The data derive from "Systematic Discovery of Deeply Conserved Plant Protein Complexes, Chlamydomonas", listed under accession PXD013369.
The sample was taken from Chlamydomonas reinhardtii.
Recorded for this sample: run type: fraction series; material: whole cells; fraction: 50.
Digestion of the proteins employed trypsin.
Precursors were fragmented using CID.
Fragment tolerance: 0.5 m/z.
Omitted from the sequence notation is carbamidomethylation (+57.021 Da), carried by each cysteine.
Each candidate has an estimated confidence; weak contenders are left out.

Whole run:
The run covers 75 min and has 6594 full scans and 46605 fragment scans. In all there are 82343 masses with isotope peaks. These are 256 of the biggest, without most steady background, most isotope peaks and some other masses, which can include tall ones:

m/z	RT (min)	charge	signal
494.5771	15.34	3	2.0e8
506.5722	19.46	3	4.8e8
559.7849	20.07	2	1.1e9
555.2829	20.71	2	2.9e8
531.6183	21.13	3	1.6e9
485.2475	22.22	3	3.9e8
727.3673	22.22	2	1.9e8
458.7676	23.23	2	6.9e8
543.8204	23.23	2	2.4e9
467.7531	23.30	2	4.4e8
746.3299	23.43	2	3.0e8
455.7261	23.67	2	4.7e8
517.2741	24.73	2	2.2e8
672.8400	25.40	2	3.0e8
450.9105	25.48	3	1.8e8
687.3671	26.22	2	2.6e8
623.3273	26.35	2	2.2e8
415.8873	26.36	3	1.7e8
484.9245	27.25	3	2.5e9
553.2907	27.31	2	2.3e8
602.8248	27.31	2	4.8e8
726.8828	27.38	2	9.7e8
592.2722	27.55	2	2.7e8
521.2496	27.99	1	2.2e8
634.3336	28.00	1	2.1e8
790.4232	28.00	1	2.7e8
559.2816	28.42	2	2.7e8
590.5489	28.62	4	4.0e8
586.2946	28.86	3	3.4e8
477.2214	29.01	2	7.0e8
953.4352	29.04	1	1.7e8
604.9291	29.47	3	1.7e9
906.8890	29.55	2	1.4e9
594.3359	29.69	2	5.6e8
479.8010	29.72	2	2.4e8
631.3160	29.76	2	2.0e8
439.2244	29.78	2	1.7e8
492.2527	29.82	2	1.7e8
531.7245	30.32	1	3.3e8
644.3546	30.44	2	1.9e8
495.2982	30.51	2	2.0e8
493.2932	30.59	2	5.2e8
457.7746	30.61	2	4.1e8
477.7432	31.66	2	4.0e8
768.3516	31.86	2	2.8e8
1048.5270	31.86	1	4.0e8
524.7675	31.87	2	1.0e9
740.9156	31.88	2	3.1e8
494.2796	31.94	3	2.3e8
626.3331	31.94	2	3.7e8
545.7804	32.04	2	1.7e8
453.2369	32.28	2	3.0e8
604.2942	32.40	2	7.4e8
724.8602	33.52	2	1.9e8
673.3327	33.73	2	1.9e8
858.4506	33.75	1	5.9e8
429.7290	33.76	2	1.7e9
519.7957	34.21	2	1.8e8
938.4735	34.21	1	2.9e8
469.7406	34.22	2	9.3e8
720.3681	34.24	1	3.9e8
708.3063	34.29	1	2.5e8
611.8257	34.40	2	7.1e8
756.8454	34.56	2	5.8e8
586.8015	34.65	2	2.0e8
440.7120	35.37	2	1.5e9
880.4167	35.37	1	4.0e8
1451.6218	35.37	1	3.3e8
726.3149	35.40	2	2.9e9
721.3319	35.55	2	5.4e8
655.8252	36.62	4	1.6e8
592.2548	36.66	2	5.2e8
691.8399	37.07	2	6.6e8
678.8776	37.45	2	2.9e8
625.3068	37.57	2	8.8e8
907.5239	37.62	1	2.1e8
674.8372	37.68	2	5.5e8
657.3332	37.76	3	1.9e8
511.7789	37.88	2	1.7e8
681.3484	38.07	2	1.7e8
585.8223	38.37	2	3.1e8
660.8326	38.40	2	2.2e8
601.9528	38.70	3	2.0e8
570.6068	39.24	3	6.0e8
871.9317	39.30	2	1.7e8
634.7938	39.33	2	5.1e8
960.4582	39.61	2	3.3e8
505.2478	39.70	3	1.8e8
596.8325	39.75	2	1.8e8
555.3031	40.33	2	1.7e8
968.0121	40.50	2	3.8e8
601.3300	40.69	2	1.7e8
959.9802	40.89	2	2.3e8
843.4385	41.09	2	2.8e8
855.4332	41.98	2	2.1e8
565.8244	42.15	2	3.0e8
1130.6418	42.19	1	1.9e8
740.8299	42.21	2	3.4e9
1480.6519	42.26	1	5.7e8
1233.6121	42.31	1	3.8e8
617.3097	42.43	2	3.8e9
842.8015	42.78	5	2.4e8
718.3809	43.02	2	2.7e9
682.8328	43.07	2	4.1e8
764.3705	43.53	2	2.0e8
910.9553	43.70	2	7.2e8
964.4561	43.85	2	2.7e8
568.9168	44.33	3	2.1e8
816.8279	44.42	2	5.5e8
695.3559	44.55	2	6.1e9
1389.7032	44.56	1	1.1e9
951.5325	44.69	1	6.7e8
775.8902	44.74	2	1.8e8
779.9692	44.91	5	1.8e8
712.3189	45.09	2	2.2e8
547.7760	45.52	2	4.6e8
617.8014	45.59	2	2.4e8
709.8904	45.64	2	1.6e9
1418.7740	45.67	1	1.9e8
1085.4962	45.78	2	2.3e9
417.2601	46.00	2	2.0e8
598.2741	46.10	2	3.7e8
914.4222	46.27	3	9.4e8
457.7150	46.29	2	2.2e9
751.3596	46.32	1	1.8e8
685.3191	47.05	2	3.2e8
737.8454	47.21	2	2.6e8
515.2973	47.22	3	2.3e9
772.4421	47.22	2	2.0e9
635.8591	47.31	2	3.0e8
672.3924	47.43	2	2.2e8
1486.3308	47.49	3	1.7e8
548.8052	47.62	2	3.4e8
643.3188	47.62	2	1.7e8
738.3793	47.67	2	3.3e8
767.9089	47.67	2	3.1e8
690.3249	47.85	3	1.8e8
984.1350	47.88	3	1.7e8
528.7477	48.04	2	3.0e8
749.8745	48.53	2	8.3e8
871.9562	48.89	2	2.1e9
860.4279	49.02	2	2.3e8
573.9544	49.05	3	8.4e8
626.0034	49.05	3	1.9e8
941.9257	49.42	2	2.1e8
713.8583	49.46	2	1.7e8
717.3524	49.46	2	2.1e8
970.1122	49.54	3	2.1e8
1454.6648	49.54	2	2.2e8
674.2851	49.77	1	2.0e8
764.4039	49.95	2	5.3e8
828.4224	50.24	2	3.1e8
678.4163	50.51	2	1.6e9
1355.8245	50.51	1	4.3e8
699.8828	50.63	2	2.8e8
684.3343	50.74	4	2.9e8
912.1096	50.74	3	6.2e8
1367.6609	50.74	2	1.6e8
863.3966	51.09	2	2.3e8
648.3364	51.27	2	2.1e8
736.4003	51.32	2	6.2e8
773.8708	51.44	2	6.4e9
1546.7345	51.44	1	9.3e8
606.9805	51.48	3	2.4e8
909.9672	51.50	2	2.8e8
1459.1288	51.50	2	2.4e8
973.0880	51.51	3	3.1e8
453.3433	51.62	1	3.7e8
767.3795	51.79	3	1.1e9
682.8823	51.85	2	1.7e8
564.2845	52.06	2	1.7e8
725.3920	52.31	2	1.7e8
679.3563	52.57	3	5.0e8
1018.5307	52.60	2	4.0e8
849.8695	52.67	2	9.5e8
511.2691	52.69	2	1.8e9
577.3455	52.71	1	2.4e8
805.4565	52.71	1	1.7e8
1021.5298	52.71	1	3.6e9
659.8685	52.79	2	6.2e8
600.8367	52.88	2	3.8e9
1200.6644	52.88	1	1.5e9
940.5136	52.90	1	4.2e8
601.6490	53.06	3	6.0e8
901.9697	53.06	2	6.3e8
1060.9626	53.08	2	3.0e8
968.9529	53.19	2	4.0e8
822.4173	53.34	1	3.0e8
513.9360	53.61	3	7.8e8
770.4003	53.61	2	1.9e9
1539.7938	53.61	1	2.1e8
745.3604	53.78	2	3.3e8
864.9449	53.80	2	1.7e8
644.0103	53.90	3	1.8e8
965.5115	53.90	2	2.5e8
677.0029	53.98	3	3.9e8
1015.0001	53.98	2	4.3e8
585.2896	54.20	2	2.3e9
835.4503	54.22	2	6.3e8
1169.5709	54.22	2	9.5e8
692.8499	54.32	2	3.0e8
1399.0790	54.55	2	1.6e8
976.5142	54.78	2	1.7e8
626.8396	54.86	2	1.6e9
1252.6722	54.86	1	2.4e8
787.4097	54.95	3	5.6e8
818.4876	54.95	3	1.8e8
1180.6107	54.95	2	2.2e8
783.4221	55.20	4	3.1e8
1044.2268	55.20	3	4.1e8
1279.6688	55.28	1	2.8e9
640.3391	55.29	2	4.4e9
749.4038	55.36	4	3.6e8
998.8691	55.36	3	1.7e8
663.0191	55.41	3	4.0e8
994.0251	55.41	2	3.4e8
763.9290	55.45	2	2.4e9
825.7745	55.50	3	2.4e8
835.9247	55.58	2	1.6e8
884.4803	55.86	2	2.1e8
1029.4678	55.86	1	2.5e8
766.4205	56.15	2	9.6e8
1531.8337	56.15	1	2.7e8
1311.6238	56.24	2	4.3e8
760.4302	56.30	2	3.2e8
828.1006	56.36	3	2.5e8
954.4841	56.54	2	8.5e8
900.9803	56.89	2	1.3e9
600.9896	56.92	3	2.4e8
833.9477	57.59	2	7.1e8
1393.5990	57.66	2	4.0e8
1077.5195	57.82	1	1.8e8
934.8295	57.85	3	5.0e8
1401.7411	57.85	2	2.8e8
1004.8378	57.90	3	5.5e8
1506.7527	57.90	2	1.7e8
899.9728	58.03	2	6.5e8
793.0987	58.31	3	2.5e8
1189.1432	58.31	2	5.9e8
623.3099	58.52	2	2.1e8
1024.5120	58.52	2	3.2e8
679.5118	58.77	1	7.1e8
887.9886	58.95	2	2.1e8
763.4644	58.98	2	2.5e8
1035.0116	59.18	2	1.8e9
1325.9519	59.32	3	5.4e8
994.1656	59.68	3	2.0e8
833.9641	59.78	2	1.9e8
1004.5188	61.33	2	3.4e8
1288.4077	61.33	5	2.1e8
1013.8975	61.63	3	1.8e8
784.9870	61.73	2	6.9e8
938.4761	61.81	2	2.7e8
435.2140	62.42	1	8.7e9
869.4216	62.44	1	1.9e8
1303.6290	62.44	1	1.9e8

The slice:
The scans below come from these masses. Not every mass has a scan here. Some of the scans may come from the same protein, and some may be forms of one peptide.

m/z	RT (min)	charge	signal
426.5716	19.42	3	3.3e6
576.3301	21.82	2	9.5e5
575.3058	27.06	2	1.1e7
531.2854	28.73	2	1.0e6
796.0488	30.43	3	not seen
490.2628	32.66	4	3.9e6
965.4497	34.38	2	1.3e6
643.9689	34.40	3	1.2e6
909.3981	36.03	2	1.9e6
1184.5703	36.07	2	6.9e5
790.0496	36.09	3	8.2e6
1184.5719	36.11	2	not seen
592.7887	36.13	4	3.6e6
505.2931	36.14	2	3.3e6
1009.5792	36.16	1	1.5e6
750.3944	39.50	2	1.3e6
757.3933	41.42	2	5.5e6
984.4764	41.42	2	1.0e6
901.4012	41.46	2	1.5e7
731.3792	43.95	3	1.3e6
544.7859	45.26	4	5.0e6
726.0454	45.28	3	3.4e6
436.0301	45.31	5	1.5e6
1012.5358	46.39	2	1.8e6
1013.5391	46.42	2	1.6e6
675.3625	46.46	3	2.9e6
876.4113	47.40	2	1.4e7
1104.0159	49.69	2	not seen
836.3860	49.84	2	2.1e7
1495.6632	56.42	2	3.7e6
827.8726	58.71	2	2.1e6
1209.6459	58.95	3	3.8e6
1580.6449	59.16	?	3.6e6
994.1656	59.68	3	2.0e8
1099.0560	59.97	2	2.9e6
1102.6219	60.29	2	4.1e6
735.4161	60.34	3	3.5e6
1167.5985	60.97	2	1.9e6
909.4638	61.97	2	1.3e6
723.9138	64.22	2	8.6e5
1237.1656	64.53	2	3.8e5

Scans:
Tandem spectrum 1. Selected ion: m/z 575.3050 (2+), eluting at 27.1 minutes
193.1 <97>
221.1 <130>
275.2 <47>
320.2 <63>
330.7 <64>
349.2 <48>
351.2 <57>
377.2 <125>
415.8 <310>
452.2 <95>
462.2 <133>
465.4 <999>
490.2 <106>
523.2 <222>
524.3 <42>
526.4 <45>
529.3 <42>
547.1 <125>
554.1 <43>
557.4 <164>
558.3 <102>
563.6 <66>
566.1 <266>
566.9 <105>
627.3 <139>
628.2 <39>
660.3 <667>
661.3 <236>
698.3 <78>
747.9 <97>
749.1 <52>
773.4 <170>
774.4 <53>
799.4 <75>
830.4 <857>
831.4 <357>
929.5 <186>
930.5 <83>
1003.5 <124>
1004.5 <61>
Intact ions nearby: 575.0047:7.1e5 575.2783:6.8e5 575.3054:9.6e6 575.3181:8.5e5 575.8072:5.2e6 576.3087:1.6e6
Interpretation: GYVGIHATGFK
Estimated confidence: 0.99
Ions assigned:
465.4  y9++
830.4  y8
660.3  y6
831.4  y8 iso1
415.8  y8++
566.1  parent-H2O++
661.3  y6 iso1
523.2  y5
929.5  y9
773.4  y7
627.3  b6
462.2  a5
221.1  b2
377.2  b4
547.1  y10++
1003.5  b10
490.2  b5
193.1  a2
452.2  y4
930.5  y9 iso1
698.3  b7
799.4  b8
330.7  y6++
320.2  b3
1004.5  b10 iso1
351.2  y3
774.4  y7 iso1
349.2  a4
524.3  y5 iso1
628.2  b6 iso1

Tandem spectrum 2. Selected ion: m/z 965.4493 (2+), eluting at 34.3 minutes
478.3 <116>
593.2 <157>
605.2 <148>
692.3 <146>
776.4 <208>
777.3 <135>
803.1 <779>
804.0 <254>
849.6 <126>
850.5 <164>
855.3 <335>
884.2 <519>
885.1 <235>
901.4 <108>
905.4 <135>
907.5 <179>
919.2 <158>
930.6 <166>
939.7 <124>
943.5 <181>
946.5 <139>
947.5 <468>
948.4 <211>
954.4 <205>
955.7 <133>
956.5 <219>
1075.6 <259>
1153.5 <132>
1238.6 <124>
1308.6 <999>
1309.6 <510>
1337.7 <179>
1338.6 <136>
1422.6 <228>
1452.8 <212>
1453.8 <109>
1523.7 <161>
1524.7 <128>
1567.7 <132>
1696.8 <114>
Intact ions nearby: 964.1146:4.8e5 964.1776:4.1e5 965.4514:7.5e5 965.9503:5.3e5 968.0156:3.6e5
Interpretation: KFMTNPQEVYVDDESK
Estimated confidence: 0.99
Ions assigned:
1308.6  y11
1309.6  y11 iso1
855.3  y7
1075.6  b9
1422.6  y12
956.5  parent-H2O++
1452.8  b12
954.4  y8
1337.7  b11
1523.7  y13
593.2  y5
605.2  b5-NH3
692.3  y6
1338.6  b11 iso1
1567.7  b13
1524.7  y13 iso1
1238.6  b10
478.3  y4
1696.8  b14
1453.8  b12 iso1
901.4  y15++

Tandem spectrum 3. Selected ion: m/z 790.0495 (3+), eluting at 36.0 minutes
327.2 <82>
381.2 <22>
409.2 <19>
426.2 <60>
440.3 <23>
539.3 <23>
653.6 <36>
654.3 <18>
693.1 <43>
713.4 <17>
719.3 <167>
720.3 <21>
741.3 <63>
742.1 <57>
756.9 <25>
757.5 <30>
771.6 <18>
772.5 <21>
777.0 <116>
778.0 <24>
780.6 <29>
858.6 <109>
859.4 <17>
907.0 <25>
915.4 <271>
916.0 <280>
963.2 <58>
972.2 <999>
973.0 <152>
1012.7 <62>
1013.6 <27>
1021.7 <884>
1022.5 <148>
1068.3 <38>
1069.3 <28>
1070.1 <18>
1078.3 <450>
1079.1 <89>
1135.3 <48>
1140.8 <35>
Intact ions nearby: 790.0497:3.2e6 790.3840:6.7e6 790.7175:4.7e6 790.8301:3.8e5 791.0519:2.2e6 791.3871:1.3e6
Interpretation: VNIVINYDMPESDDKSKGESK
Estimated confidence: 0.90
Ions assigned:
972.2  y17++
1021.7  y18++
1078.3  y19++
915.4  y16++
719.3  y13++ or y19+++
777.0  y14++
858.6  y15++ or b15-H2O++
327.2  b3
426.2  b4
1135.3  y20++
1068.3  b19++
539.3  b5

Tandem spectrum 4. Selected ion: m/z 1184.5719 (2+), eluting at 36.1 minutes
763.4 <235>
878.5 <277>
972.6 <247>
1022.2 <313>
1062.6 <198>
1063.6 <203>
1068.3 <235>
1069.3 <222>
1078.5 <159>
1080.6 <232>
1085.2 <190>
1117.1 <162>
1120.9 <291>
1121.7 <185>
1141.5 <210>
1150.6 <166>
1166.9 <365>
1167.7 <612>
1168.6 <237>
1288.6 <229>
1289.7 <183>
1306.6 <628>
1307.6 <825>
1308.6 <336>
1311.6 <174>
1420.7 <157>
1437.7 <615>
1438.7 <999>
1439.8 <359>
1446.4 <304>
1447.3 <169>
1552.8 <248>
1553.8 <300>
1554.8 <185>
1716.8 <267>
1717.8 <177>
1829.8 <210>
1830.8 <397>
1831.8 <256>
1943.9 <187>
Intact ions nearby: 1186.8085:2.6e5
Interpretation: VNIVINYDMPESDDKSKGESK
Estimated confidence: 0.90
Ions assigned:
1306.6  y12
1437.7  y13
1553.8  y14 iso1
878.5  y8
1716.8  b15-NH3
1552.8  y14
763.4  y7
1080.6  y10
1288.6  b11
1829.8  y16
1062.6  b9
1289.7  b11 iso1
1717.8  b15-NH3 iso1
1420.7  y13-NH3

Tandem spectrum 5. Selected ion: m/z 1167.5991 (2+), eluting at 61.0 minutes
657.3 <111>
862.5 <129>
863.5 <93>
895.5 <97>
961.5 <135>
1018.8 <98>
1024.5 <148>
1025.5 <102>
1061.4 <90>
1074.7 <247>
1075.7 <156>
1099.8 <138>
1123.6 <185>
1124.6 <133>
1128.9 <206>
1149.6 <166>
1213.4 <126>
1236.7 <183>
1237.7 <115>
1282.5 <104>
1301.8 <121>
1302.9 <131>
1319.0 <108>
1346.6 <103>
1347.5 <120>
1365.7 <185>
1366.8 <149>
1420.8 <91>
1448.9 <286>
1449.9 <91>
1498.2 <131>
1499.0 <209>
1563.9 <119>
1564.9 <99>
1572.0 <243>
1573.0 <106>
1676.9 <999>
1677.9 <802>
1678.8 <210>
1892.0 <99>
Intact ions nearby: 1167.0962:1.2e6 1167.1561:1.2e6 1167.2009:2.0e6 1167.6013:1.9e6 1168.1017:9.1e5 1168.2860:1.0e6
Interpretation: AGAIESQPTLELVEDLFNTSAK as its M+1 isotope
Estimated confidence: 0.90
Ions assigned:
1676.9  y15
1677.9  y15 iso1
1123.6  y10
1365.7  y12
1236.7  y11
1366.8  y12 iso1
1024.5  y9
1124.6  y10 iso1
1237.7  y11 iso1
657.3  b7
1025.5  y9 iso1
1892.0  y17
895.5  y8
1420.8  b14-H2O

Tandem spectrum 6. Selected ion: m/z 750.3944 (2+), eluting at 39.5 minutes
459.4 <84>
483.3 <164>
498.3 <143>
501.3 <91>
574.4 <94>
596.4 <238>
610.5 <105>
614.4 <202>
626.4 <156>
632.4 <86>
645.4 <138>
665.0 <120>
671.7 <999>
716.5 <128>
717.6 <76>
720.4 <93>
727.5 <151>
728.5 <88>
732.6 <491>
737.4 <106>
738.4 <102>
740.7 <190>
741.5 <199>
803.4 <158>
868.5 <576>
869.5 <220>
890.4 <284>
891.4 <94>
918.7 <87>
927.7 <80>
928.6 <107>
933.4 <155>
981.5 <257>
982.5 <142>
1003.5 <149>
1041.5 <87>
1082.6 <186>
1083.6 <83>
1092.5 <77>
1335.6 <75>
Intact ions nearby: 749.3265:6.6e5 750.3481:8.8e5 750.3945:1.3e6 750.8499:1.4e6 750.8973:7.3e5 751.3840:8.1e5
Interpretation: SAPQLLSSAADGAGVR
Estimated confidence: 0.99
Ions assigned:
671.7  y14++
890.4  y10
741.5  parent-H2O++
803.4  y9
1003.5  y11
645.4  y7
716.5  y8
610.5  b6
574.4  y6
891.4  y10 iso1
1041.5  b11
459.4  y5
717.6  y8 iso1

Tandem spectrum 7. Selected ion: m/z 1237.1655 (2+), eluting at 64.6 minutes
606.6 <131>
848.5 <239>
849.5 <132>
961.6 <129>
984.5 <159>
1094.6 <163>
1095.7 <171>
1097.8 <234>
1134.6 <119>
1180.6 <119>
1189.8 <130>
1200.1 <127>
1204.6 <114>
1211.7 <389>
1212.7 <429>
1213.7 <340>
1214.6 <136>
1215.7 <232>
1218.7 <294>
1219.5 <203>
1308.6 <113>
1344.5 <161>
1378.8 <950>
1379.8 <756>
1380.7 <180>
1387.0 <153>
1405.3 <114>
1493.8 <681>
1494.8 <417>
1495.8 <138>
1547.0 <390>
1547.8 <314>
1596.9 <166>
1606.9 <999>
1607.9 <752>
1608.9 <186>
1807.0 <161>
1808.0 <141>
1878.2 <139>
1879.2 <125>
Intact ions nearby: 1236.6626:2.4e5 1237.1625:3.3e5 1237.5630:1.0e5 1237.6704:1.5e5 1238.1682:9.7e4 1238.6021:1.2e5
Interpretation: YNAFVATVLDPALITDVLAFYR as its M+1 isotope
Estimated confidence: 0.90
Ions assigned:
1606.9  y14
1378.8  y12
1379.8  y12 iso1
1607.9  y14 iso1
1493.8  y13
1494.8  y13 iso1
848.5  b8-H2O
1097.8  y9
1094.6  b10
1807.0  y16
984.5  y8
1808.0  y16 iso1
1878.2  y17
961.6  b9-H2O
1879.2  y17 iso1

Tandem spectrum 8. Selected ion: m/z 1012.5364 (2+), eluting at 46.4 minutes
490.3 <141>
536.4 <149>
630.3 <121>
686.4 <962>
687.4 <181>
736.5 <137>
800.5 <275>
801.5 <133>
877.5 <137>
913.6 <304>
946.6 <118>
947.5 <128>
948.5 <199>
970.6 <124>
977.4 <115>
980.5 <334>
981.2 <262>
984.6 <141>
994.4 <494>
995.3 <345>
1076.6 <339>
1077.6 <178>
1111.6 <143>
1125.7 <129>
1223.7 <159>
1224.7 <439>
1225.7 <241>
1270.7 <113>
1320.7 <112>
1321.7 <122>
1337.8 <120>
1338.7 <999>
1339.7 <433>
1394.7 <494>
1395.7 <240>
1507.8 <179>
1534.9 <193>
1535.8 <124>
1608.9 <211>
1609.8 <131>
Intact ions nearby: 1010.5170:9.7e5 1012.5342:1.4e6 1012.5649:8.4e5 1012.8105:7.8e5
Interpretation: MKGVTIGNFYGGIPVTQNK
Estimated confidence: 0.99
Ions assigned:
1338.7  b13
686.4  y6
1394.7  y13
1339.7  b13 iso1
1076.6  y10
913.6  y9
1225.7  b12
1395.7  y13 iso1
1608.9  y15
948.5  b9
1534.9  b15
687.4  b7
1507.8  y14
1077.6  y10 iso1
1223.7  y11
1111.6  b10
490.3  y4
801.5  b8
1609.8  y15 iso1
947.5  y18++
1535.8  b15 iso1
1321.7  b13-NH3
630.3  b6
1337.8  y12
1320.7  b13-H2O or y12-NH3

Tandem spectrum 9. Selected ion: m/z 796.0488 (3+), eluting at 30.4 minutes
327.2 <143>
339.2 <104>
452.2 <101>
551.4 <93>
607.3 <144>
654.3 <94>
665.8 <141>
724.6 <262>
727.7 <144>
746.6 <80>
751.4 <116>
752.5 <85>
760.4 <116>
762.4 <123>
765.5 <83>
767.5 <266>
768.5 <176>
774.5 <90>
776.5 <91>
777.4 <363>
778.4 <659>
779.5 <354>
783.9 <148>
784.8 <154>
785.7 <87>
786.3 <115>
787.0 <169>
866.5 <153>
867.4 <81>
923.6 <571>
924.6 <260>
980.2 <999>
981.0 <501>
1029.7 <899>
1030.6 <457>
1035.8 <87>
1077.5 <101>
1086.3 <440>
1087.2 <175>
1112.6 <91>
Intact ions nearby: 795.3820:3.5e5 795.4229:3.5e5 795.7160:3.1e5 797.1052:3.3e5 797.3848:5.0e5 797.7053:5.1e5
Interpretation: VNIVINYDM(+15.99)PESDDKSKGESK as its M+2 isotope
Estimated confidence: 0.90
Ions assigned:
980.2  y17++
1029.7  y18++
923.6  y16++
1086.3  y19++
724.6  y19+++
784.8  y14++
866.5  y15++ or b15-H2O++
727.7  y13++
327.2  b3
762.4  y20+++

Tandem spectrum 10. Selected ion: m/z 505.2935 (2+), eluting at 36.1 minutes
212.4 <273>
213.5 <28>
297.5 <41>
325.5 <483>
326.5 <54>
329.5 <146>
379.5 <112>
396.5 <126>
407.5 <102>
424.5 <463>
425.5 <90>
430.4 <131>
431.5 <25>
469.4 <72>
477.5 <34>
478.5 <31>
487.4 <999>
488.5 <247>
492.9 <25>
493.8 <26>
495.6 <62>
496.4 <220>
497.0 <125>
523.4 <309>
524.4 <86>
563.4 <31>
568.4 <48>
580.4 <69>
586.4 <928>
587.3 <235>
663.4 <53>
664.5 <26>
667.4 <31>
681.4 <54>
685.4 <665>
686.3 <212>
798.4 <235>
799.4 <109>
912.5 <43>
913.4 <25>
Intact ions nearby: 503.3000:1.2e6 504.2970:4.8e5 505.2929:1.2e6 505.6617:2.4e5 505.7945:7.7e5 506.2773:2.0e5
Interpretation: PNIVVGTPGR
Estimated confidence: 0.99
Ions assigned:
487.4  y5
586.4  y6
685.4  y7
325.5  b3
424.5  b4
523.4  b5
212.4  b2
488.5  y5 iso1
587.3  y6 iso1
798.4  y8
496.4  parent-H2O++
686.3  y7 iso1
329.5  y3
430.4  y4
396.5  a4
799.4  y8 iso1
407.5  b4-NH3
425.5  b4 iso1
524.4  b5 iso1
469.4  y5-H2O
580.4  b6
495.6  a5
681.4  b7
663.4  b7-H2O
568.4  y6-H2O
912.5  y9
297.5  a3
563.4  b6-NH3
431.5  y4 iso1
913.4  y9 iso1

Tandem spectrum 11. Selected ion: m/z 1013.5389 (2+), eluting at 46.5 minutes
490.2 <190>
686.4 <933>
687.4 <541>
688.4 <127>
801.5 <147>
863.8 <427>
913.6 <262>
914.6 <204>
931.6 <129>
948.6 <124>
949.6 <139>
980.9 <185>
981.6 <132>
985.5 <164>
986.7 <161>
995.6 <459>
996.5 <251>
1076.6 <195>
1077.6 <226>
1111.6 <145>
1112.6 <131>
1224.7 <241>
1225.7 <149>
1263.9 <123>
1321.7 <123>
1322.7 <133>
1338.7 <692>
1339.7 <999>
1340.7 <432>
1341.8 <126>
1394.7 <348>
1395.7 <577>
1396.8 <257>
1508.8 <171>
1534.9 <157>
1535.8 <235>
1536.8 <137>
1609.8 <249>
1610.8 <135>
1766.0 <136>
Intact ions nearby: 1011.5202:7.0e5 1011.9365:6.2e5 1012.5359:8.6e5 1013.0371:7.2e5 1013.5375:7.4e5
Interpretation: MKGVTIGNFYGGIPVTQNK as its M+2 isotope
Estimated confidence: 0.65
Lower-ranked matches: MKGVTIGN(+0.98)FYGGIPVTQNK as its M+1 isotope [0.20]
Ions assigned (best match):
686.4  y6
1338.7  b13
1394.7  y13
913.6  y9
1076.6  y10
490.2  y4
1534.9  b15
801.5  b8
1111.6  b10
931.6  b9-NH3
948.6  b9
1321.7  b13-NH3

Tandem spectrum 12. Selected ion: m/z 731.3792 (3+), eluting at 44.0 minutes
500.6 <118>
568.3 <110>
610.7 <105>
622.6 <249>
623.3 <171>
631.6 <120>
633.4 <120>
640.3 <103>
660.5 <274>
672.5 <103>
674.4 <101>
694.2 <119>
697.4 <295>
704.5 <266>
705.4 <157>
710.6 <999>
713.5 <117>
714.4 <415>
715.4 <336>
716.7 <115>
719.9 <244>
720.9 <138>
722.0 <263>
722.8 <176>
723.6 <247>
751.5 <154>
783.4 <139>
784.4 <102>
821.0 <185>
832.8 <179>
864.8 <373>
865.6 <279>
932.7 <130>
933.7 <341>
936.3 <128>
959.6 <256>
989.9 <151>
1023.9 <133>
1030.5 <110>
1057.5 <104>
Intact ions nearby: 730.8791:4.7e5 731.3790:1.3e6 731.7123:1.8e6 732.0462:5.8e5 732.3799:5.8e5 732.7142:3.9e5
Interpretation: LTLHGLVQHYVM(+15.99)LHEEEK
Estimated confidence: 0.90
Ions assigned:
864.8  y14++
622.6  b11-H2O++ or y15+++
989.9  y16++
631.6  b11++
500.6  b9++
1030.5  y8

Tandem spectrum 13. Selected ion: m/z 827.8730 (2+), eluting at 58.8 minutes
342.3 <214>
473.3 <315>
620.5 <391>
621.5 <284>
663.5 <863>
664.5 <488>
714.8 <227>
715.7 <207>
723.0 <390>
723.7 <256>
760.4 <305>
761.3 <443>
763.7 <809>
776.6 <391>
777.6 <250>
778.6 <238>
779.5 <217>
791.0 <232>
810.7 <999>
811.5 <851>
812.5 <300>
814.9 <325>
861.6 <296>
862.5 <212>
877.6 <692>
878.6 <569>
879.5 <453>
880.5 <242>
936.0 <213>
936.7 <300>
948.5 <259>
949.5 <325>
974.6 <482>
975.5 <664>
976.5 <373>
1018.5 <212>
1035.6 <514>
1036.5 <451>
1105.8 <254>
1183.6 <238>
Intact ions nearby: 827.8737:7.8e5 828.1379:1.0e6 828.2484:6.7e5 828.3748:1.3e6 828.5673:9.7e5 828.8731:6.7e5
Interpretation: (-17.03)-QVMMFSATLNQDMR
Estimated confidence: 0.99
Ions assigned:
663.5  y5
877.6  y7
1035.6  y9
664.5  y5 iso1
974.6  b9-H2O
620.5  b5
776.6  y6
723.0  y12++
473.3  b4
760.4  b7-H2O
861.6  b8-H2O
948.5  y8
777.6  y6 iso1
342.3  b3
1018.5  y9-NH3

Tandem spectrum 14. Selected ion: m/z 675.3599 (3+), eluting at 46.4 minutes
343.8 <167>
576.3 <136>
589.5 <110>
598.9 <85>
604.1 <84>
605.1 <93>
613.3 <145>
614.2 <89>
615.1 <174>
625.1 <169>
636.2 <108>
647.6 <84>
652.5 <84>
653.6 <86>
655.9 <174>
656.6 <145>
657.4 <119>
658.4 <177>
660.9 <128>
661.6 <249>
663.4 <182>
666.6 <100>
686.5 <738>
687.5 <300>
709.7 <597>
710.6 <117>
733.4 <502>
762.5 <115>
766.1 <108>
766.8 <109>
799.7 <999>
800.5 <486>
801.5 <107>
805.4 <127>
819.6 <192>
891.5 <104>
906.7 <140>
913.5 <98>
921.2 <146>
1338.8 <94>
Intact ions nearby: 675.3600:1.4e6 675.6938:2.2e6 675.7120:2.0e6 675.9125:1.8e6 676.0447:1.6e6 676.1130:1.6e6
Same neutral mass as scan 8, at another charge and at about the same time. Shared peaks include scan 8's b13, y6 and y9.
Interpretation: MKGVTIGNFYGGIPVTQNK
Estimated confidence: 0.90
Ions assigned:
799.7  y7
686.5  y6
709.7  b14-H2O++
800.5  y7 iso1
343.8  y6++
613.3  b12++ or b6-NH3
805.4  y15++
589.5  y5
913.5  y9
1338.8  b13

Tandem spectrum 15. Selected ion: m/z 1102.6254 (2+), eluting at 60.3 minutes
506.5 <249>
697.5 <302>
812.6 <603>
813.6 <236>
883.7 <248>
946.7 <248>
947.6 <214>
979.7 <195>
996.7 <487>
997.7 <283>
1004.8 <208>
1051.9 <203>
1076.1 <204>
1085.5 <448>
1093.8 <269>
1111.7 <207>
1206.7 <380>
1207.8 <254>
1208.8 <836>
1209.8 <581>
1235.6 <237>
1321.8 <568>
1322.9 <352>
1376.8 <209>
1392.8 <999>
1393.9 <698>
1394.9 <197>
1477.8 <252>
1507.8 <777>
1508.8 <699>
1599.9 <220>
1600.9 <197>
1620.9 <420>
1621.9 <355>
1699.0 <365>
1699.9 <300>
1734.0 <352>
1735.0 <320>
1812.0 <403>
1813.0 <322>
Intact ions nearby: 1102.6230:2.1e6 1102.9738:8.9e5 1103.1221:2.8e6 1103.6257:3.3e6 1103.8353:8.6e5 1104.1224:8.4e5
Interpretation: KLNDLLDALDFNQVVIFVK
Estimated confidence: 0.99
Ions assigned:
1392.8  y12
1208.8  y10
1507.8  y13
1508.8  y13 iso1
1393.9  y12 iso1
812.6  b7
1209.8  y10 iso1
1321.8  y11
996.7  b9
1620.9  y14
1812.0  b16
1699.0  b15
1621.9  y14 iso1
1734.0  y15
1322.9  y11 iso1
1813.0  b16 iso1
1735.0  y15 iso1
697.5  b6
1699.9  b15 iso1
997.7  b9 iso1
506.5  y4
946.7  y8
883.7  b8
813.6  b7 iso1
1599.9  b14
1111.7  b10
1600.9  b14 iso1

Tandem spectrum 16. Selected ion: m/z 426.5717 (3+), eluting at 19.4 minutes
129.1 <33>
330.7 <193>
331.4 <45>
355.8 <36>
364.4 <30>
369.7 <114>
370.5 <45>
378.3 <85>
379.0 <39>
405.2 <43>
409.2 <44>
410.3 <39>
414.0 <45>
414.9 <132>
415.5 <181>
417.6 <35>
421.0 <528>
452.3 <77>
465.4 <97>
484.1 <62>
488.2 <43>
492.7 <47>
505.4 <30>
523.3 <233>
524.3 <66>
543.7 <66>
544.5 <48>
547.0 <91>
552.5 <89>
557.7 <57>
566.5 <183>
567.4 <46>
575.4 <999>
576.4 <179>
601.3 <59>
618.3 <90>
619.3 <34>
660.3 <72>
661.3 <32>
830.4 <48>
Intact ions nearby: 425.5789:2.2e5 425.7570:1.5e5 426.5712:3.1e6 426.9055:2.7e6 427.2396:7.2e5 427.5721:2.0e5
Compared with scan 1, this peptide measures about 128.10 Da heavier. Shared peaks include that scan's y4, y5, y6, y6++, y8, y8++, y9++ and y10++. Shifted by that mass: that scan's b5 to 618.3 (b6 here).
Interpretation: KGYVGIHATGFK
Estimated confidence: 0.99
Ions assigned:
575.4  y11++
523.3  y5
330.7  y6++
566.5  b11++ or y11-H2O++
415.5  y8++
465.4  y9++
547.0  y10++
618.3  b6
378.3  b7++ or y7-H2O++
452.3  y4
660.3  y6
524.3  y5 iso1
601.3  b6-NH3
830.4  y8
492.7  b10++
414.0  b8++
488.2  b5-NH3
619.3  b6 iso1
129.1  y1-H2O
661.3  y6 iso1

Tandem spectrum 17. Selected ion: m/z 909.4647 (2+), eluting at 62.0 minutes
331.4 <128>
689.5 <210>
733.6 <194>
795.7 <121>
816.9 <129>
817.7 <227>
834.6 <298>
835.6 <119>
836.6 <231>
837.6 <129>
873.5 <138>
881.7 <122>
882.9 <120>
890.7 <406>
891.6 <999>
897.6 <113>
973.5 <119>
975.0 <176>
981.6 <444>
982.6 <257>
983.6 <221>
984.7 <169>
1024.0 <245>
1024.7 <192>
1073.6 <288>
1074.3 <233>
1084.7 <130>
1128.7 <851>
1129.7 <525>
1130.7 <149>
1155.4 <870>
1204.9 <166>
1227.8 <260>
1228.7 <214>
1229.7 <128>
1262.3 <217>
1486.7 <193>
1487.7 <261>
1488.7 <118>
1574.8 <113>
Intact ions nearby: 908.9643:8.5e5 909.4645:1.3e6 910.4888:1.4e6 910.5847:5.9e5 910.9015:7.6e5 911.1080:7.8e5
Interpretation: LEEFAVFFTSLMASPK as its M+1 isotope
Estimated confidence: 0.90
Ions assigned:
1128.7  y10
1129.7  y10 iso1
981.6  y9
834.6  y8
1227.8  y11
982.6  y9 iso1
836.6  b7
1228.7  y11 iso1
689.5  b6
733.6  y7
1486.7  b13
1084.7  b9
837.6  b7 iso1
331.4  y3
835.6  y8 iso1
1574.8  y14

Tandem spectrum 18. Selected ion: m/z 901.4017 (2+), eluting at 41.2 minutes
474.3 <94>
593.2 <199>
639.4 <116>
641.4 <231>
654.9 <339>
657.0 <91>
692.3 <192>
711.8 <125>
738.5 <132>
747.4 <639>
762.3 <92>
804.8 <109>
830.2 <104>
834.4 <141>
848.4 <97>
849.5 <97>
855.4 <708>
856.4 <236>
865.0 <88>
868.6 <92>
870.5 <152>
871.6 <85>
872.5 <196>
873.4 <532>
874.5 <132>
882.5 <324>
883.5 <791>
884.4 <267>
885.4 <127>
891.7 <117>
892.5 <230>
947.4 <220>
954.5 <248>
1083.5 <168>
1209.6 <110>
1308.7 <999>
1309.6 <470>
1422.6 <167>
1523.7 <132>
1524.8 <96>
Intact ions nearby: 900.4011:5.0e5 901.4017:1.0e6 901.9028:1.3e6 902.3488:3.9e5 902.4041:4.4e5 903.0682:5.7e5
Compared with scan 2, this peptide measures about 128.10 Da lighter. The peaks in common include scan 2's y5, y6, y7, y8, y11, y12 and y13. Shifted by that mass: that scan's b9 to 947.4 (b8 here), b11 to 1209.6 (b10 here).
Interpretation: FMTNPQEVYVDDESK
Estimated confidence: 0.99
Ions assigned:
1308.7  y11
855.4  y7
1309.6  y11 iso1
654.9  y11++
954.5  y8
856.4  y7 iso1
892.5  parent-H2O++
947.4  b8
593.2  y5
692.3  y6
1083.5  y9
1422.6  y12
1523.7  y13
711.8  y12++
1209.6  b10
848.4  b7
1524.8  y13 iso1
762.3  y13++

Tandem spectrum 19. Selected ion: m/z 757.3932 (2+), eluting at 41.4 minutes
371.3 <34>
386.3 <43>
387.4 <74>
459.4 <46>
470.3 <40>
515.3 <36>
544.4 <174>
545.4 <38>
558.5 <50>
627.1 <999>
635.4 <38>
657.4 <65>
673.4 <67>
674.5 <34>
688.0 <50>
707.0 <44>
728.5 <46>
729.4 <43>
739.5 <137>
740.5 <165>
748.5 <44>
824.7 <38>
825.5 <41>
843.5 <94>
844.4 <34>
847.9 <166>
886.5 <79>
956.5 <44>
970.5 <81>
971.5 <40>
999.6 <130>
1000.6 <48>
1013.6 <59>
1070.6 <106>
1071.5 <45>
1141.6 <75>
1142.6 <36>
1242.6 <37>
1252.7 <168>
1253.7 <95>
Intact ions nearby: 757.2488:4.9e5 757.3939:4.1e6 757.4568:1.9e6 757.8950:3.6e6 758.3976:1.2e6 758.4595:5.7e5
Interpretation: MLQAGGLDAISANPR
Estimated confidence: 0.99
Ions assigned:
544.4  y5
1252.7  y13-NH3
1070.6  y11
1253.7  y13-NH3 iso1
843.5  y8
970.5  b10
1141.6  y12
657.4  y6
1013.6  y10
728.5  y7
1071.5  y11 iso1
748.5  parent-H2O++
956.5  y9
386.3  y3
825.5  y8-H2O
971.5  b10 iso1
635.4  y13++
545.4  y5 iso1
1242.6  b13
1142.6  y12 iso1
844.4  y8 iso1

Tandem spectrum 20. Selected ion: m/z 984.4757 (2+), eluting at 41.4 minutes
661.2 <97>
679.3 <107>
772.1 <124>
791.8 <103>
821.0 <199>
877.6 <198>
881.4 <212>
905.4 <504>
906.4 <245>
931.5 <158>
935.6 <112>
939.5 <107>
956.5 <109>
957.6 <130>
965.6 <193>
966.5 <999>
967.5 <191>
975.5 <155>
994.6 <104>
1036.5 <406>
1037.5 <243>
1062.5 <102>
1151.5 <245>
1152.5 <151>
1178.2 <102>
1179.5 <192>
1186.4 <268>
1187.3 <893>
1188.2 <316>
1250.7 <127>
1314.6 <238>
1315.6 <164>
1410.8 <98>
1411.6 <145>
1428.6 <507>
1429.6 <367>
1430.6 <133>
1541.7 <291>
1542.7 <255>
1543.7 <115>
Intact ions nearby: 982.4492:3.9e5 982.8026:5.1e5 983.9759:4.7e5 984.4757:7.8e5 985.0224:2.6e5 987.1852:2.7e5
Interpretation: VNIVINYDMPESDDKSK as its M+1 isotope
Estimated confidence: 0.99
Ions assigned:
1428.6  y12
905.4  y8
1036.5  y9
1429.6  y12 iso1
1541.7  y13
1542.7  y13 iso1
1151.5  y10
906.4  y8 iso1
1037.5  y9 iso1
1314.6  y11
821.0  y14++
877.6  y15++
1315.6  y11 iso1
931.5  b8
1152.5  y10 iso1
679.3  y6
1062.5  b9

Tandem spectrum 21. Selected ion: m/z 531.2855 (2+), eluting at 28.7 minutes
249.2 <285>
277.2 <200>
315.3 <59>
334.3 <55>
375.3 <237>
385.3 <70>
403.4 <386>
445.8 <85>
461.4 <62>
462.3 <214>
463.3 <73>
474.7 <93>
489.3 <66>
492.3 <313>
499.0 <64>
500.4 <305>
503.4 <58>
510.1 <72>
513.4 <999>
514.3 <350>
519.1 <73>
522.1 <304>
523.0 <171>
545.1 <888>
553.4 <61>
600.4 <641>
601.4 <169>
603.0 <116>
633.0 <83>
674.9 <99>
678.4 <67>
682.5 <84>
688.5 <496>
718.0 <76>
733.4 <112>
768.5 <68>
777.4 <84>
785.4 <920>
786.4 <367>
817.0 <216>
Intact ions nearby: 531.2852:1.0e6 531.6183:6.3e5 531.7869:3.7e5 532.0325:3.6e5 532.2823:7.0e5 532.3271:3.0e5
Interpretation: LYGQPELGGK
Estimated confidence: 0.99
Ions assigned:
785.4  y8
600.4  y6
688.5  b6
786.4  y8 iso1
522.1  parent-H2O++
249.2  a2
462.3  b4
277.2  b2
601.4  y6 iso1
463.3  b4 iso1
768.5  y8-NH3
503.4  y5
334.3  b3

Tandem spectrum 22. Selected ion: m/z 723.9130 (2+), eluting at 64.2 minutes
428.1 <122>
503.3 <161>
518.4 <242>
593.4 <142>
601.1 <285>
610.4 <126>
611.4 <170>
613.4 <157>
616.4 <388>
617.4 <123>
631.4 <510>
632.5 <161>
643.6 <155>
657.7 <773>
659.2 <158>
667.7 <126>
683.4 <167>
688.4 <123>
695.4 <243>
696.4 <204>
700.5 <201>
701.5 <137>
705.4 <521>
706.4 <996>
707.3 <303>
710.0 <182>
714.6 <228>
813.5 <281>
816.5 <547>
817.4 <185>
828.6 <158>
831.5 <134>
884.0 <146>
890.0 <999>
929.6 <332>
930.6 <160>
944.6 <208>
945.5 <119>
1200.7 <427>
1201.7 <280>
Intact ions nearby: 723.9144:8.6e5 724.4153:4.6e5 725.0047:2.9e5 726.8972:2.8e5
Interpretation: TAVFVLSILQQLD
Estimated confidence: 0.90
Ions assigned:
816.5  y7
631.4  b6
1200.7  b11
616.4  y5
929.6  y8
813.5  b8-H2O
1201.7  b11 iso1
518.4  b5
944.6  b9
700.5  b7-H2O
817.4  y7 iso1
632.5  b6 iso1
503.3  y4
930.6  y8 iso1
613.4  b6-H2O
831.5  b8
617.4  y5 iso1
945.5  b9 iso1

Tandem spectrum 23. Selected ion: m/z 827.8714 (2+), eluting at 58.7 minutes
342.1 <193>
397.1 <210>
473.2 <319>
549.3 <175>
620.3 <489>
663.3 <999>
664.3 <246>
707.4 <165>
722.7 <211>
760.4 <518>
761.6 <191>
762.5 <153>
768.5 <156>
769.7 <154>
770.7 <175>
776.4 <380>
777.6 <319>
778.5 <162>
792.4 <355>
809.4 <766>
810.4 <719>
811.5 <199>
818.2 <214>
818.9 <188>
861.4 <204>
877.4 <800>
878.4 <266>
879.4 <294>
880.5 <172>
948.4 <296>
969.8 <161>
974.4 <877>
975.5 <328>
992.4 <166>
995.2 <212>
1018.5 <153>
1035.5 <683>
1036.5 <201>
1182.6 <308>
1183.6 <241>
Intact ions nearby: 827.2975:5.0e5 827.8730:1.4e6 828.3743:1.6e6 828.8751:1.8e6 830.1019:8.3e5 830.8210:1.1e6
The same precursor as scan 13 and at about the same time. The peaks in common include scan 13's b3, b4, b5, y5, y6, y7, y8 and y9.
Interpretation: (-17.03)-QVMMFSATLNQDMR
Estimated confidence: 0.99
Ions assigned:
663.3  y5
974.4  b9-H2O
877.4  y7
1035.5  y9
760.4  b7-H2O
620.3  b5
776.4  y6
975.5  b9-H2O iso1
473.2  b4
1182.6  y10
948.4  y8
879.4  b8
878.4  y7 iso1
664.3  y5 iso1
1183.6  y10 iso1
861.4  b8-H2O
1036.5  y9 iso1
342.1  b3
761.6  b7-H2O iso1
818.9  parent-H2O++
549.3  y4
880.5  b8 iso1
992.4  b9
707.4  b6
1018.5  y9-NH3

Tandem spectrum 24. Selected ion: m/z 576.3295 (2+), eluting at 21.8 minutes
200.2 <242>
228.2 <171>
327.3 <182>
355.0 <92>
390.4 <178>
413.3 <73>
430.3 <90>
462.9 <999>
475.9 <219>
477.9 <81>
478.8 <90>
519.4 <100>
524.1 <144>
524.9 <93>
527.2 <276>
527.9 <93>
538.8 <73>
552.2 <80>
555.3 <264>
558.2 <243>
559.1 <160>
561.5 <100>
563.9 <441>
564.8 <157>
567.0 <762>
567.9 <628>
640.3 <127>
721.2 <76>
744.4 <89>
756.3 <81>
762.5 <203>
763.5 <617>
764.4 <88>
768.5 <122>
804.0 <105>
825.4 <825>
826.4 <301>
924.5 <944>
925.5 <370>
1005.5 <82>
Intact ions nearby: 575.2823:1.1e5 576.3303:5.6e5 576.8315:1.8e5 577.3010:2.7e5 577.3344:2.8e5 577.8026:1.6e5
Interpretation: NIVGQLHGSVK
Estimated confidence: 0.99
Ions assigned:
462.9  y9++
924.5  y9
825.4  y8
567.0  parent-H2O++
925.5  y9 iso1
826.4  y8 iso1
527.2  y5
200.2  a2
762.5  b7
327.3  b3
390.4  y4
228.2  b2
640.3  y6
768.5  y7
519.4  y10++
744.4  b7-H2O
1005.5  b10
413.3  y8++

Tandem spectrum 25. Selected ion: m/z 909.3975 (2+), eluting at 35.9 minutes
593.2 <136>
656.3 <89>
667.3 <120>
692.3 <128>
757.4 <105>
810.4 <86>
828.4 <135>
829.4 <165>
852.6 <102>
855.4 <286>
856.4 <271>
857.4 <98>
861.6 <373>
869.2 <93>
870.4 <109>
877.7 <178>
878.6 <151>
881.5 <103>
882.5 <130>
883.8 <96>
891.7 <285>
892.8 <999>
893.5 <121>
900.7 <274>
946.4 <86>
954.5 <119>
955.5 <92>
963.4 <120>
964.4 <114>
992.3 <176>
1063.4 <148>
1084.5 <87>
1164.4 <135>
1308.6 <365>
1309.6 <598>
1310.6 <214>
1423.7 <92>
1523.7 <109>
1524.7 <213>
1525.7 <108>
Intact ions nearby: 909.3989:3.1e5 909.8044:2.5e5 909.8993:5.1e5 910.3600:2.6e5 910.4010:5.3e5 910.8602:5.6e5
Against scan 18, this peptide measures about 15.99 Da heavier. The peaks in common include scan 18's y5, y6, y7, y8, y11 and y13. Shifted by that mass: that scan's b8 to 963.4.
Interpretation: FM(+15.99)TNPQEVYVDDESK
Estimated confidence: 0.90
Ions assigned:
1308.6  y11
855.4  y7
900.7  parent-H2O++
593.2  y5
692.3  y6
963.4  b8
954.5  y8
1523.7  y13
955.5  y8 iso1
946.4  b8-NH3

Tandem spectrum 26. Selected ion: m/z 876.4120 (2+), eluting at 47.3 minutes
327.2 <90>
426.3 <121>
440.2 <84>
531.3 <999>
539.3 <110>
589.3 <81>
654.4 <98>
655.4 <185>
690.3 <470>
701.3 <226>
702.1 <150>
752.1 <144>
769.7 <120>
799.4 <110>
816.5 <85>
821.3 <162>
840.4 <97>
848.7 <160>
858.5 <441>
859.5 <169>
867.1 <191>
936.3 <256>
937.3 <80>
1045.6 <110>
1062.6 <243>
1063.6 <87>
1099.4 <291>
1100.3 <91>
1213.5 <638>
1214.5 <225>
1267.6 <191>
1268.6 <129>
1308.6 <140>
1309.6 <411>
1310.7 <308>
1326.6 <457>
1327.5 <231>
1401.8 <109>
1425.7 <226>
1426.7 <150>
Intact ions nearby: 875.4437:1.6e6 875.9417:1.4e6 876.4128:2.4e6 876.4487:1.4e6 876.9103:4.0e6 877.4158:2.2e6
Relative to scan 3, this peptide measures about 616.32 Da lighter. The peaks in common include that scan's b3, b4 and b5.
Interpretation: VNIVINYDMPESDDK
Estimated confidence: 0.99
Ions assigned:
1213.5  y10
690.3  y6
1326.6  y11
1099.4  y9
936.3  y8
1062.6  b9
1327.5  y11 iso1
1425.7  y12
1214.5  y10 iso1
821.3  y7
1426.7  y12 iso1
1308.6  y11-H2O
426.3  b4
1045.6  b9-NH3
539.3  b5
799.4  b7-NH3
1100.3  y9 iso1
327.2  b3
1063.6  b9 iso1
816.5  b7
937.3  y8 iso1

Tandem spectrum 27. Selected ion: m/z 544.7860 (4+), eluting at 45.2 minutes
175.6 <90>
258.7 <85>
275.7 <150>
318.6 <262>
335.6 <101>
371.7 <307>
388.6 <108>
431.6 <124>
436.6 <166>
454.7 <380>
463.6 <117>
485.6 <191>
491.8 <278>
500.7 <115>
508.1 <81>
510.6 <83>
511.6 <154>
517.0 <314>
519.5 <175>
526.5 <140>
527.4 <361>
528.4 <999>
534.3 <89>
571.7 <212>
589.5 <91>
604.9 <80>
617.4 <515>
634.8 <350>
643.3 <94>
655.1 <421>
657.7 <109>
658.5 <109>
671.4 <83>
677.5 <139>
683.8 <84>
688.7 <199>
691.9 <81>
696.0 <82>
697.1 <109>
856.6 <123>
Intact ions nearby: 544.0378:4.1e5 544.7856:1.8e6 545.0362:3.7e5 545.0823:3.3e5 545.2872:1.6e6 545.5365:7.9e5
Interpretation: LTLHGLVQHYVMLHEEEK
Estimated confidence: 0.99
Ions assigned:
617.4  b6-H2O or y15+++
655.1  y16+++
634.8  b16+++
677.5  b17+++
856.6  y14++
500.7  b9++
697.1  b12++
657.7  y10++
589.5  y9++
534.3  y4
671.4  y5

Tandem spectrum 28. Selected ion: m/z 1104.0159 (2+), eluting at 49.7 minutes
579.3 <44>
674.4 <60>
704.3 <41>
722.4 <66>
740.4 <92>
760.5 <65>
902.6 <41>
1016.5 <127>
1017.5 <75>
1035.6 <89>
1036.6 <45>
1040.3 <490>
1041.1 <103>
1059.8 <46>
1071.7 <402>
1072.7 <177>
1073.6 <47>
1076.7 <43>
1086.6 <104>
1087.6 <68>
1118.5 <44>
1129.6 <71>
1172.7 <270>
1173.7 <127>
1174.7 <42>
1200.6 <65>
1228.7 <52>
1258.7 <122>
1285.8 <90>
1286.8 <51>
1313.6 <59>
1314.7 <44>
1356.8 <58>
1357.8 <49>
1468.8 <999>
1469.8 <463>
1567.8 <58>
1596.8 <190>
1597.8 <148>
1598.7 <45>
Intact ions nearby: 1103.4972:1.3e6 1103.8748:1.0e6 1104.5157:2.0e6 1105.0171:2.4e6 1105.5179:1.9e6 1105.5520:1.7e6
Interpretation: GAPQQEPSVLSQCFVGMESR
Estimated confidence: 0.90
Ions assigned:
1040.3  y18++
1596.8  y14
1597.8  y14 iso1
1200.6  y10
1313.6  y11
1314.7  y11 iso1
579.3  y5
1076.7  b11-H2O

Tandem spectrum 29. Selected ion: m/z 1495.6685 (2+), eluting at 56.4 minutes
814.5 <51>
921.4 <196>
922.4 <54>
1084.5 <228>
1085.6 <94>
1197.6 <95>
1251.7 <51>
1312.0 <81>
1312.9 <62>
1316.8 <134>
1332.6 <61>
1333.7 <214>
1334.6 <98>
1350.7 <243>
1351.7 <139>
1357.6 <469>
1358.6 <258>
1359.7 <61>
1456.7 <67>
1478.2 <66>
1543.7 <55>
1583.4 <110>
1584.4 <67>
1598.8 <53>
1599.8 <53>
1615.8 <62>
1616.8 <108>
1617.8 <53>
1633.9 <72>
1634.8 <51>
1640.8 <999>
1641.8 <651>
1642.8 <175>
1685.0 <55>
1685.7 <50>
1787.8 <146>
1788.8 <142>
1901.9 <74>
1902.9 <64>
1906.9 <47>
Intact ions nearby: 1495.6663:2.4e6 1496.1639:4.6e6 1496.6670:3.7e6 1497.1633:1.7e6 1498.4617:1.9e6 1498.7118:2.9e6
Interpretation: MLNTLLNECNFPSVCIYGGMDQEER
Estimated confidence: 0.90
Ions assigned:
1640.8  y14
1641.8  y14 iso1
1357.6  y11
1358.6  y11 iso1
1350.7  b11
1084.5  y9
1333.7  b11-NH3
921.4  y8
1787.8  y15
1788.8  y15 iso1
1351.7  b11 iso1
1316.8  y22++
1616.8  b14-NH3
1334.6  b11-NH3 iso1
1197.6  y10
1085.6  y9 iso1
1901.9  y16
1633.9  b14
1456.7  y12
1902.9  y16 iso1
1615.8  b14-H2O
1332.6  b11-H2O
1543.7  y13
922.4  y8 iso1
1617.8  b14-NH3 iso1
1634.8  b14 iso1
1906.9  b16

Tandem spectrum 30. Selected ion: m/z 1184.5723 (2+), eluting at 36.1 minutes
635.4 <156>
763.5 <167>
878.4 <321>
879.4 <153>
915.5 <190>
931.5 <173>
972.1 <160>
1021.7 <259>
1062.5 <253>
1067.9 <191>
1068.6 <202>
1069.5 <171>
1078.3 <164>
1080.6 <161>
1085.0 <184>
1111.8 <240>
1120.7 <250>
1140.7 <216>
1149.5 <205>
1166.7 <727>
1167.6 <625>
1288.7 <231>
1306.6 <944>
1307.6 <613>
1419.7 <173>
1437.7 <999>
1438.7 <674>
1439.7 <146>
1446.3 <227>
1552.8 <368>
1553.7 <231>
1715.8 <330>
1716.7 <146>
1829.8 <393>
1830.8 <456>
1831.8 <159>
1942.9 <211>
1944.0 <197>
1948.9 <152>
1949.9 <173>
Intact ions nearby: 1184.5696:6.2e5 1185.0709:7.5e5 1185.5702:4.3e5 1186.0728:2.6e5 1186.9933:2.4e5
The same precursor as scan 4 and at about the same time. Shared peaks include that scan's b11, y7, y8, y10, y12, y13, y14 and y16.
Interpretation: VNIVINYDMPESDDKSKGESK
Estimated confidence: 0.99
Ions assigned:
1437.7  y13
1306.6  y12
1438.7  y13 iso1
1307.6  y12 iso1
1830.8  y16 iso1
1829.8  y16
1552.8  y14
1715.8  y15
878.4  y8
1021.7  y18++
1062.5  b9
1111.8  b20++
1288.7  b11
1553.7  y14 iso1
1942.9  y17
1944.0  y17 iso1
915.5  y16++
1419.7  y13-H2O
1949.9  b17 iso1
931.5  b8
763.5  y7
1078.3  y19++
1080.6  y10
972.1  y17++
635.4  y6 or b6-H2O
879.4  y8 iso1
1948.9  b17
1716.7  y15 iso1

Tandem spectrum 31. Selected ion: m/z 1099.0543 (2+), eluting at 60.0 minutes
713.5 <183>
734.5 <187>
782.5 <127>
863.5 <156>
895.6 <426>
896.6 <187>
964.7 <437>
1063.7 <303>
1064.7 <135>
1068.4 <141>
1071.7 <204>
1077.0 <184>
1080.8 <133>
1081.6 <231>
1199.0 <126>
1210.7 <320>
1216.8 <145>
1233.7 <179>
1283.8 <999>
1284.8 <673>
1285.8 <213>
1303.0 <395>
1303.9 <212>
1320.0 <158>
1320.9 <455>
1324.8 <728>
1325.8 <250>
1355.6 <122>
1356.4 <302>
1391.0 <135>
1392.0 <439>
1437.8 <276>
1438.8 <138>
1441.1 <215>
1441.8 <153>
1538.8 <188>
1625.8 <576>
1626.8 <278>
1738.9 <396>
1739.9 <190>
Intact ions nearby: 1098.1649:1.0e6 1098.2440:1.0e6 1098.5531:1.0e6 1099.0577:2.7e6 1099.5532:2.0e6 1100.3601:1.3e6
Interpretation: SANSVISTLNFVTEELDTTR
Estimated confidence: 0.99
Ions assigned:
1324.8  y11
1625.8  y14
964.7  y8
1738.9  y15
1210.7  y10
1063.7  y9
1626.8  y14 iso1
1437.8  y12
1325.8  y11 iso1
1739.9  y15 iso1
1538.8  y13
734.5  y6
1233.7  b12
863.5  y7
1216.8  b12-NH3
1438.8  y12 iso1
1064.7  y9 iso1

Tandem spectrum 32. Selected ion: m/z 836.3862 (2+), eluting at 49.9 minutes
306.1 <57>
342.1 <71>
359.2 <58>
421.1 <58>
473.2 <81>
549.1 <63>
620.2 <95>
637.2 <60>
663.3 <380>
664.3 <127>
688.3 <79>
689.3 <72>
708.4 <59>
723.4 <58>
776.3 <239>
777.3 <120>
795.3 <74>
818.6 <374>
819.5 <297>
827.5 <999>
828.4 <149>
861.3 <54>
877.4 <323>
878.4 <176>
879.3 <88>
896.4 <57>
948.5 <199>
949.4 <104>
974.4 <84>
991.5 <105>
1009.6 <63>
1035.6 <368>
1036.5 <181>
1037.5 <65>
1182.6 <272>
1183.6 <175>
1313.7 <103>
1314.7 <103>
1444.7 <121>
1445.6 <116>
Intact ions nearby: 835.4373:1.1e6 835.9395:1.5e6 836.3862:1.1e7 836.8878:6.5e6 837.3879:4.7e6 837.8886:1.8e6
Compared with scan 13, this peptide measures about 17.03 Da heavier. Recurring here: that scan's y5, y6, y7, y8 and y9. Shifted by that mass: that scan's b3 to 359.2, b5 to 637.2.
Interpretation: QVMMFSATLNQDMR
Estimated confidence: 0.99
Ions assigned:
827.5  parent-H2O++
663.3  y5
1035.6  y9
877.4  y7
1182.6  y10
776.3  y6
948.5  y8
1036.5  y9 iso1
1183.6  y10 iso1
664.3  y5 iso1
1444.7  y12
1445.6  y12 iso1
991.5  b9-H2O
949.4  y8 iso1
1313.7  y11
1314.7  y11 iso1
620.2  b5-NH3
473.2  b4-NH3
795.3  b7
342.1  b3-NH3
1009.6  b9
549.1  y4
637.2  b5
359.2  b3
421.1  y3
306.1  y2
896.4  b8

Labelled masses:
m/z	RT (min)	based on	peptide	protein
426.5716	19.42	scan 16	KGYVGIHATGFK	RNA helicase (A8JIJ1)
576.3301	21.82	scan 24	NIVGQLHGSVK	RING-type E3 ubiquitin transferase (A0A2K3DD15)
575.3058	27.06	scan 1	GYVGIHATGFK	RNA helicase (A8JIJ1)
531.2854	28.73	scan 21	LYGQPELGGK	RING-type E3 ubiquitin transferase (A0A2K3DD15)
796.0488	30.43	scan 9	VNIVINYDM(+15.99)PESDDKSKGESK as its M+2 isotope	RNA helicase (A8JIJ1)
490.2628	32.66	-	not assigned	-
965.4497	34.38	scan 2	KFMTNPQEVYVDDESK	RNA helicase (A8JIJ1)
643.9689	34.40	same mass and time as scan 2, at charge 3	KFMTNPQEVYVDDESK	RNA helicase (A8JIJ1)
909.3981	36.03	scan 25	FM(+15.99)TNPQEVYVDDESK	RNA helicase (A8JIJ1)
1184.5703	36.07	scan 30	VNIVINYDMPESDDKSKGESK	RNA helicase (A8JIJ1)
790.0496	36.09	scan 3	VNIVINYDMPESDDKSKGESK	RNA helicase (A8JIJ1)
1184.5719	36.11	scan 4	VNIVINYDMPESDDKSKGESK	RNA helicase (A8JIJ1)
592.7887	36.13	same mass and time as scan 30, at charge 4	VNIVINYDMPESDDKSKGESK	RNA helicase (A8JIJ1)
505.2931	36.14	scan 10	PNIVVGTPGR	RNA helicase (A8JIJ1)
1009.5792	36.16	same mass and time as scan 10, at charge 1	PNIVVGTPGR	RNA helicase (A8JIJ1)
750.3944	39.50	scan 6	SAPQLLSSAADGAGVR	RING-type E3 ubiquitin transferase (A0A2K3DD15)
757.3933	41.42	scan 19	MLQAGGLDAISANPR	Carbohydrate kinase PfkB domain-containing protein (A0A2K3CZ34)
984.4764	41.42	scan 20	VNIVINYDMPESDDKSK as its M+1 isotope	RNA helicase (A8JIJ1)
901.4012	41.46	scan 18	FMTNPQEVYVDDESK	RNA helicase (A8JIJ1)
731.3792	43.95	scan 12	LTLHGLVQHYVM(+15.99)LHEEEK	RNA helicase (A8JIJ1)
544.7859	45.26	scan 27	LTLHGLVQHYVMLHEEEK	RNA helicase (A8JIJ1)
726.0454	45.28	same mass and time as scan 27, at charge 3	LTLHGLVQHYVMLHEEEK	RNA helicase (A8JIJ1)
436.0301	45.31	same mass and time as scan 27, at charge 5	LTLHGLVQHYVMLHEEEK	RNA helicase (A8JIJ1)
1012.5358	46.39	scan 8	MKGVTIGNFYGGIPVTQNK	RNA helicase (A8JIJ1)
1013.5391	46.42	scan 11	MKGVTIGNFYGGIPVTQNK as its M+2 isotope (uncertain)	RNA helicase (A8JIJ1)
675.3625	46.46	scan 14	MKGVTIGNFYGGIPVTQNK	RNA helicase (A8JIJ1)
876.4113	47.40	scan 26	VNIVINYDMPESDDK	RNA helicase (A8JIJ1)
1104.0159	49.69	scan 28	GAPQQEPSVLSQCFVGMESR	RING-type E3 ubiquitin transferase (A0A2K3DD15)
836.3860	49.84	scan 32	QVMMFSATLNQDMR	RNA helicase (A8JIJ1)
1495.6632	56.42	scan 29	MLNTLLNECNFPSVCIYGGMDQEER	RNA helicase (A8JIJ1)
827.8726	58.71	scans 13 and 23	(-17.03)-QVMMFSATLNQDMR	RNA helicase (A8JIJ1)
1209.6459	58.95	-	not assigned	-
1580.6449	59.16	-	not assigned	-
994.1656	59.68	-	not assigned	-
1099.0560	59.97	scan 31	SANSVISTLNFVTEELDTTR	RING-type E3 ubiquitin transferase (A0A2K3DD15)
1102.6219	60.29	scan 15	KLNDLLDALDFNQVVIFVK	RNA helicase (A8JIJ1)
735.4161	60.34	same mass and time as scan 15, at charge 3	KLNDLLDALDFNQVVIFVK	RNA helicase (A8JIJ1)
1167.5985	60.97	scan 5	AGAIESQPTLELVEDLFNTSAK as its M+1 isotope	Carbohydrate kinase PfkB domain-containing protein (A0A2K3CZ34)
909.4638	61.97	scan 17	LEEFAVFFTSLMASPK as its M+1 isotope	RING-type E3 ubiquitin transferase (A0A2K3DD15)
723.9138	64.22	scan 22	TAVFVLSILQQLD	RNA helicase (A8JIJ1)
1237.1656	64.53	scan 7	YNAFVATVLDPALITDVLAFYR as its M+1 isotope	RING-type E3 ubiquitin transferase (A0A2K3DD15)

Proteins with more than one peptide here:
- Scans 1, 2, 3, 4, 8, 9, 10, 11, 12, 13, 14, 15, 16, 18, 20, 22, 23, 25, 26, 27, 29, 30 and 32: 14 peptides of RNA helicase (CHLRE_17g719000v5, A8JIJ1). These scans cover residues 32-43, 91-103, 135-153, 161-170, 218-231, 236-269, 272-290, 297-321 and 351-371 of its 435 residues.
- Scans 5 and 19: 2 peptides of Carbohydrate kinase PfkB domain-containing protein (CHLRE_13g561850v5, A0A2K3CZ34). These scans cover residues 334-348 and 368-389 of its 394 residues.
- Scans 6, 7, 17, 21, 24, 28 and 31: 7 peptides of RING-type E3 ubiquitin transferase (CHLRE_09g398350v5, A0A2K3DD15). These scans cover residues 16-25, 283-302, 320-330, 535-556, 610-641 and 825-844 of its 1051 residues.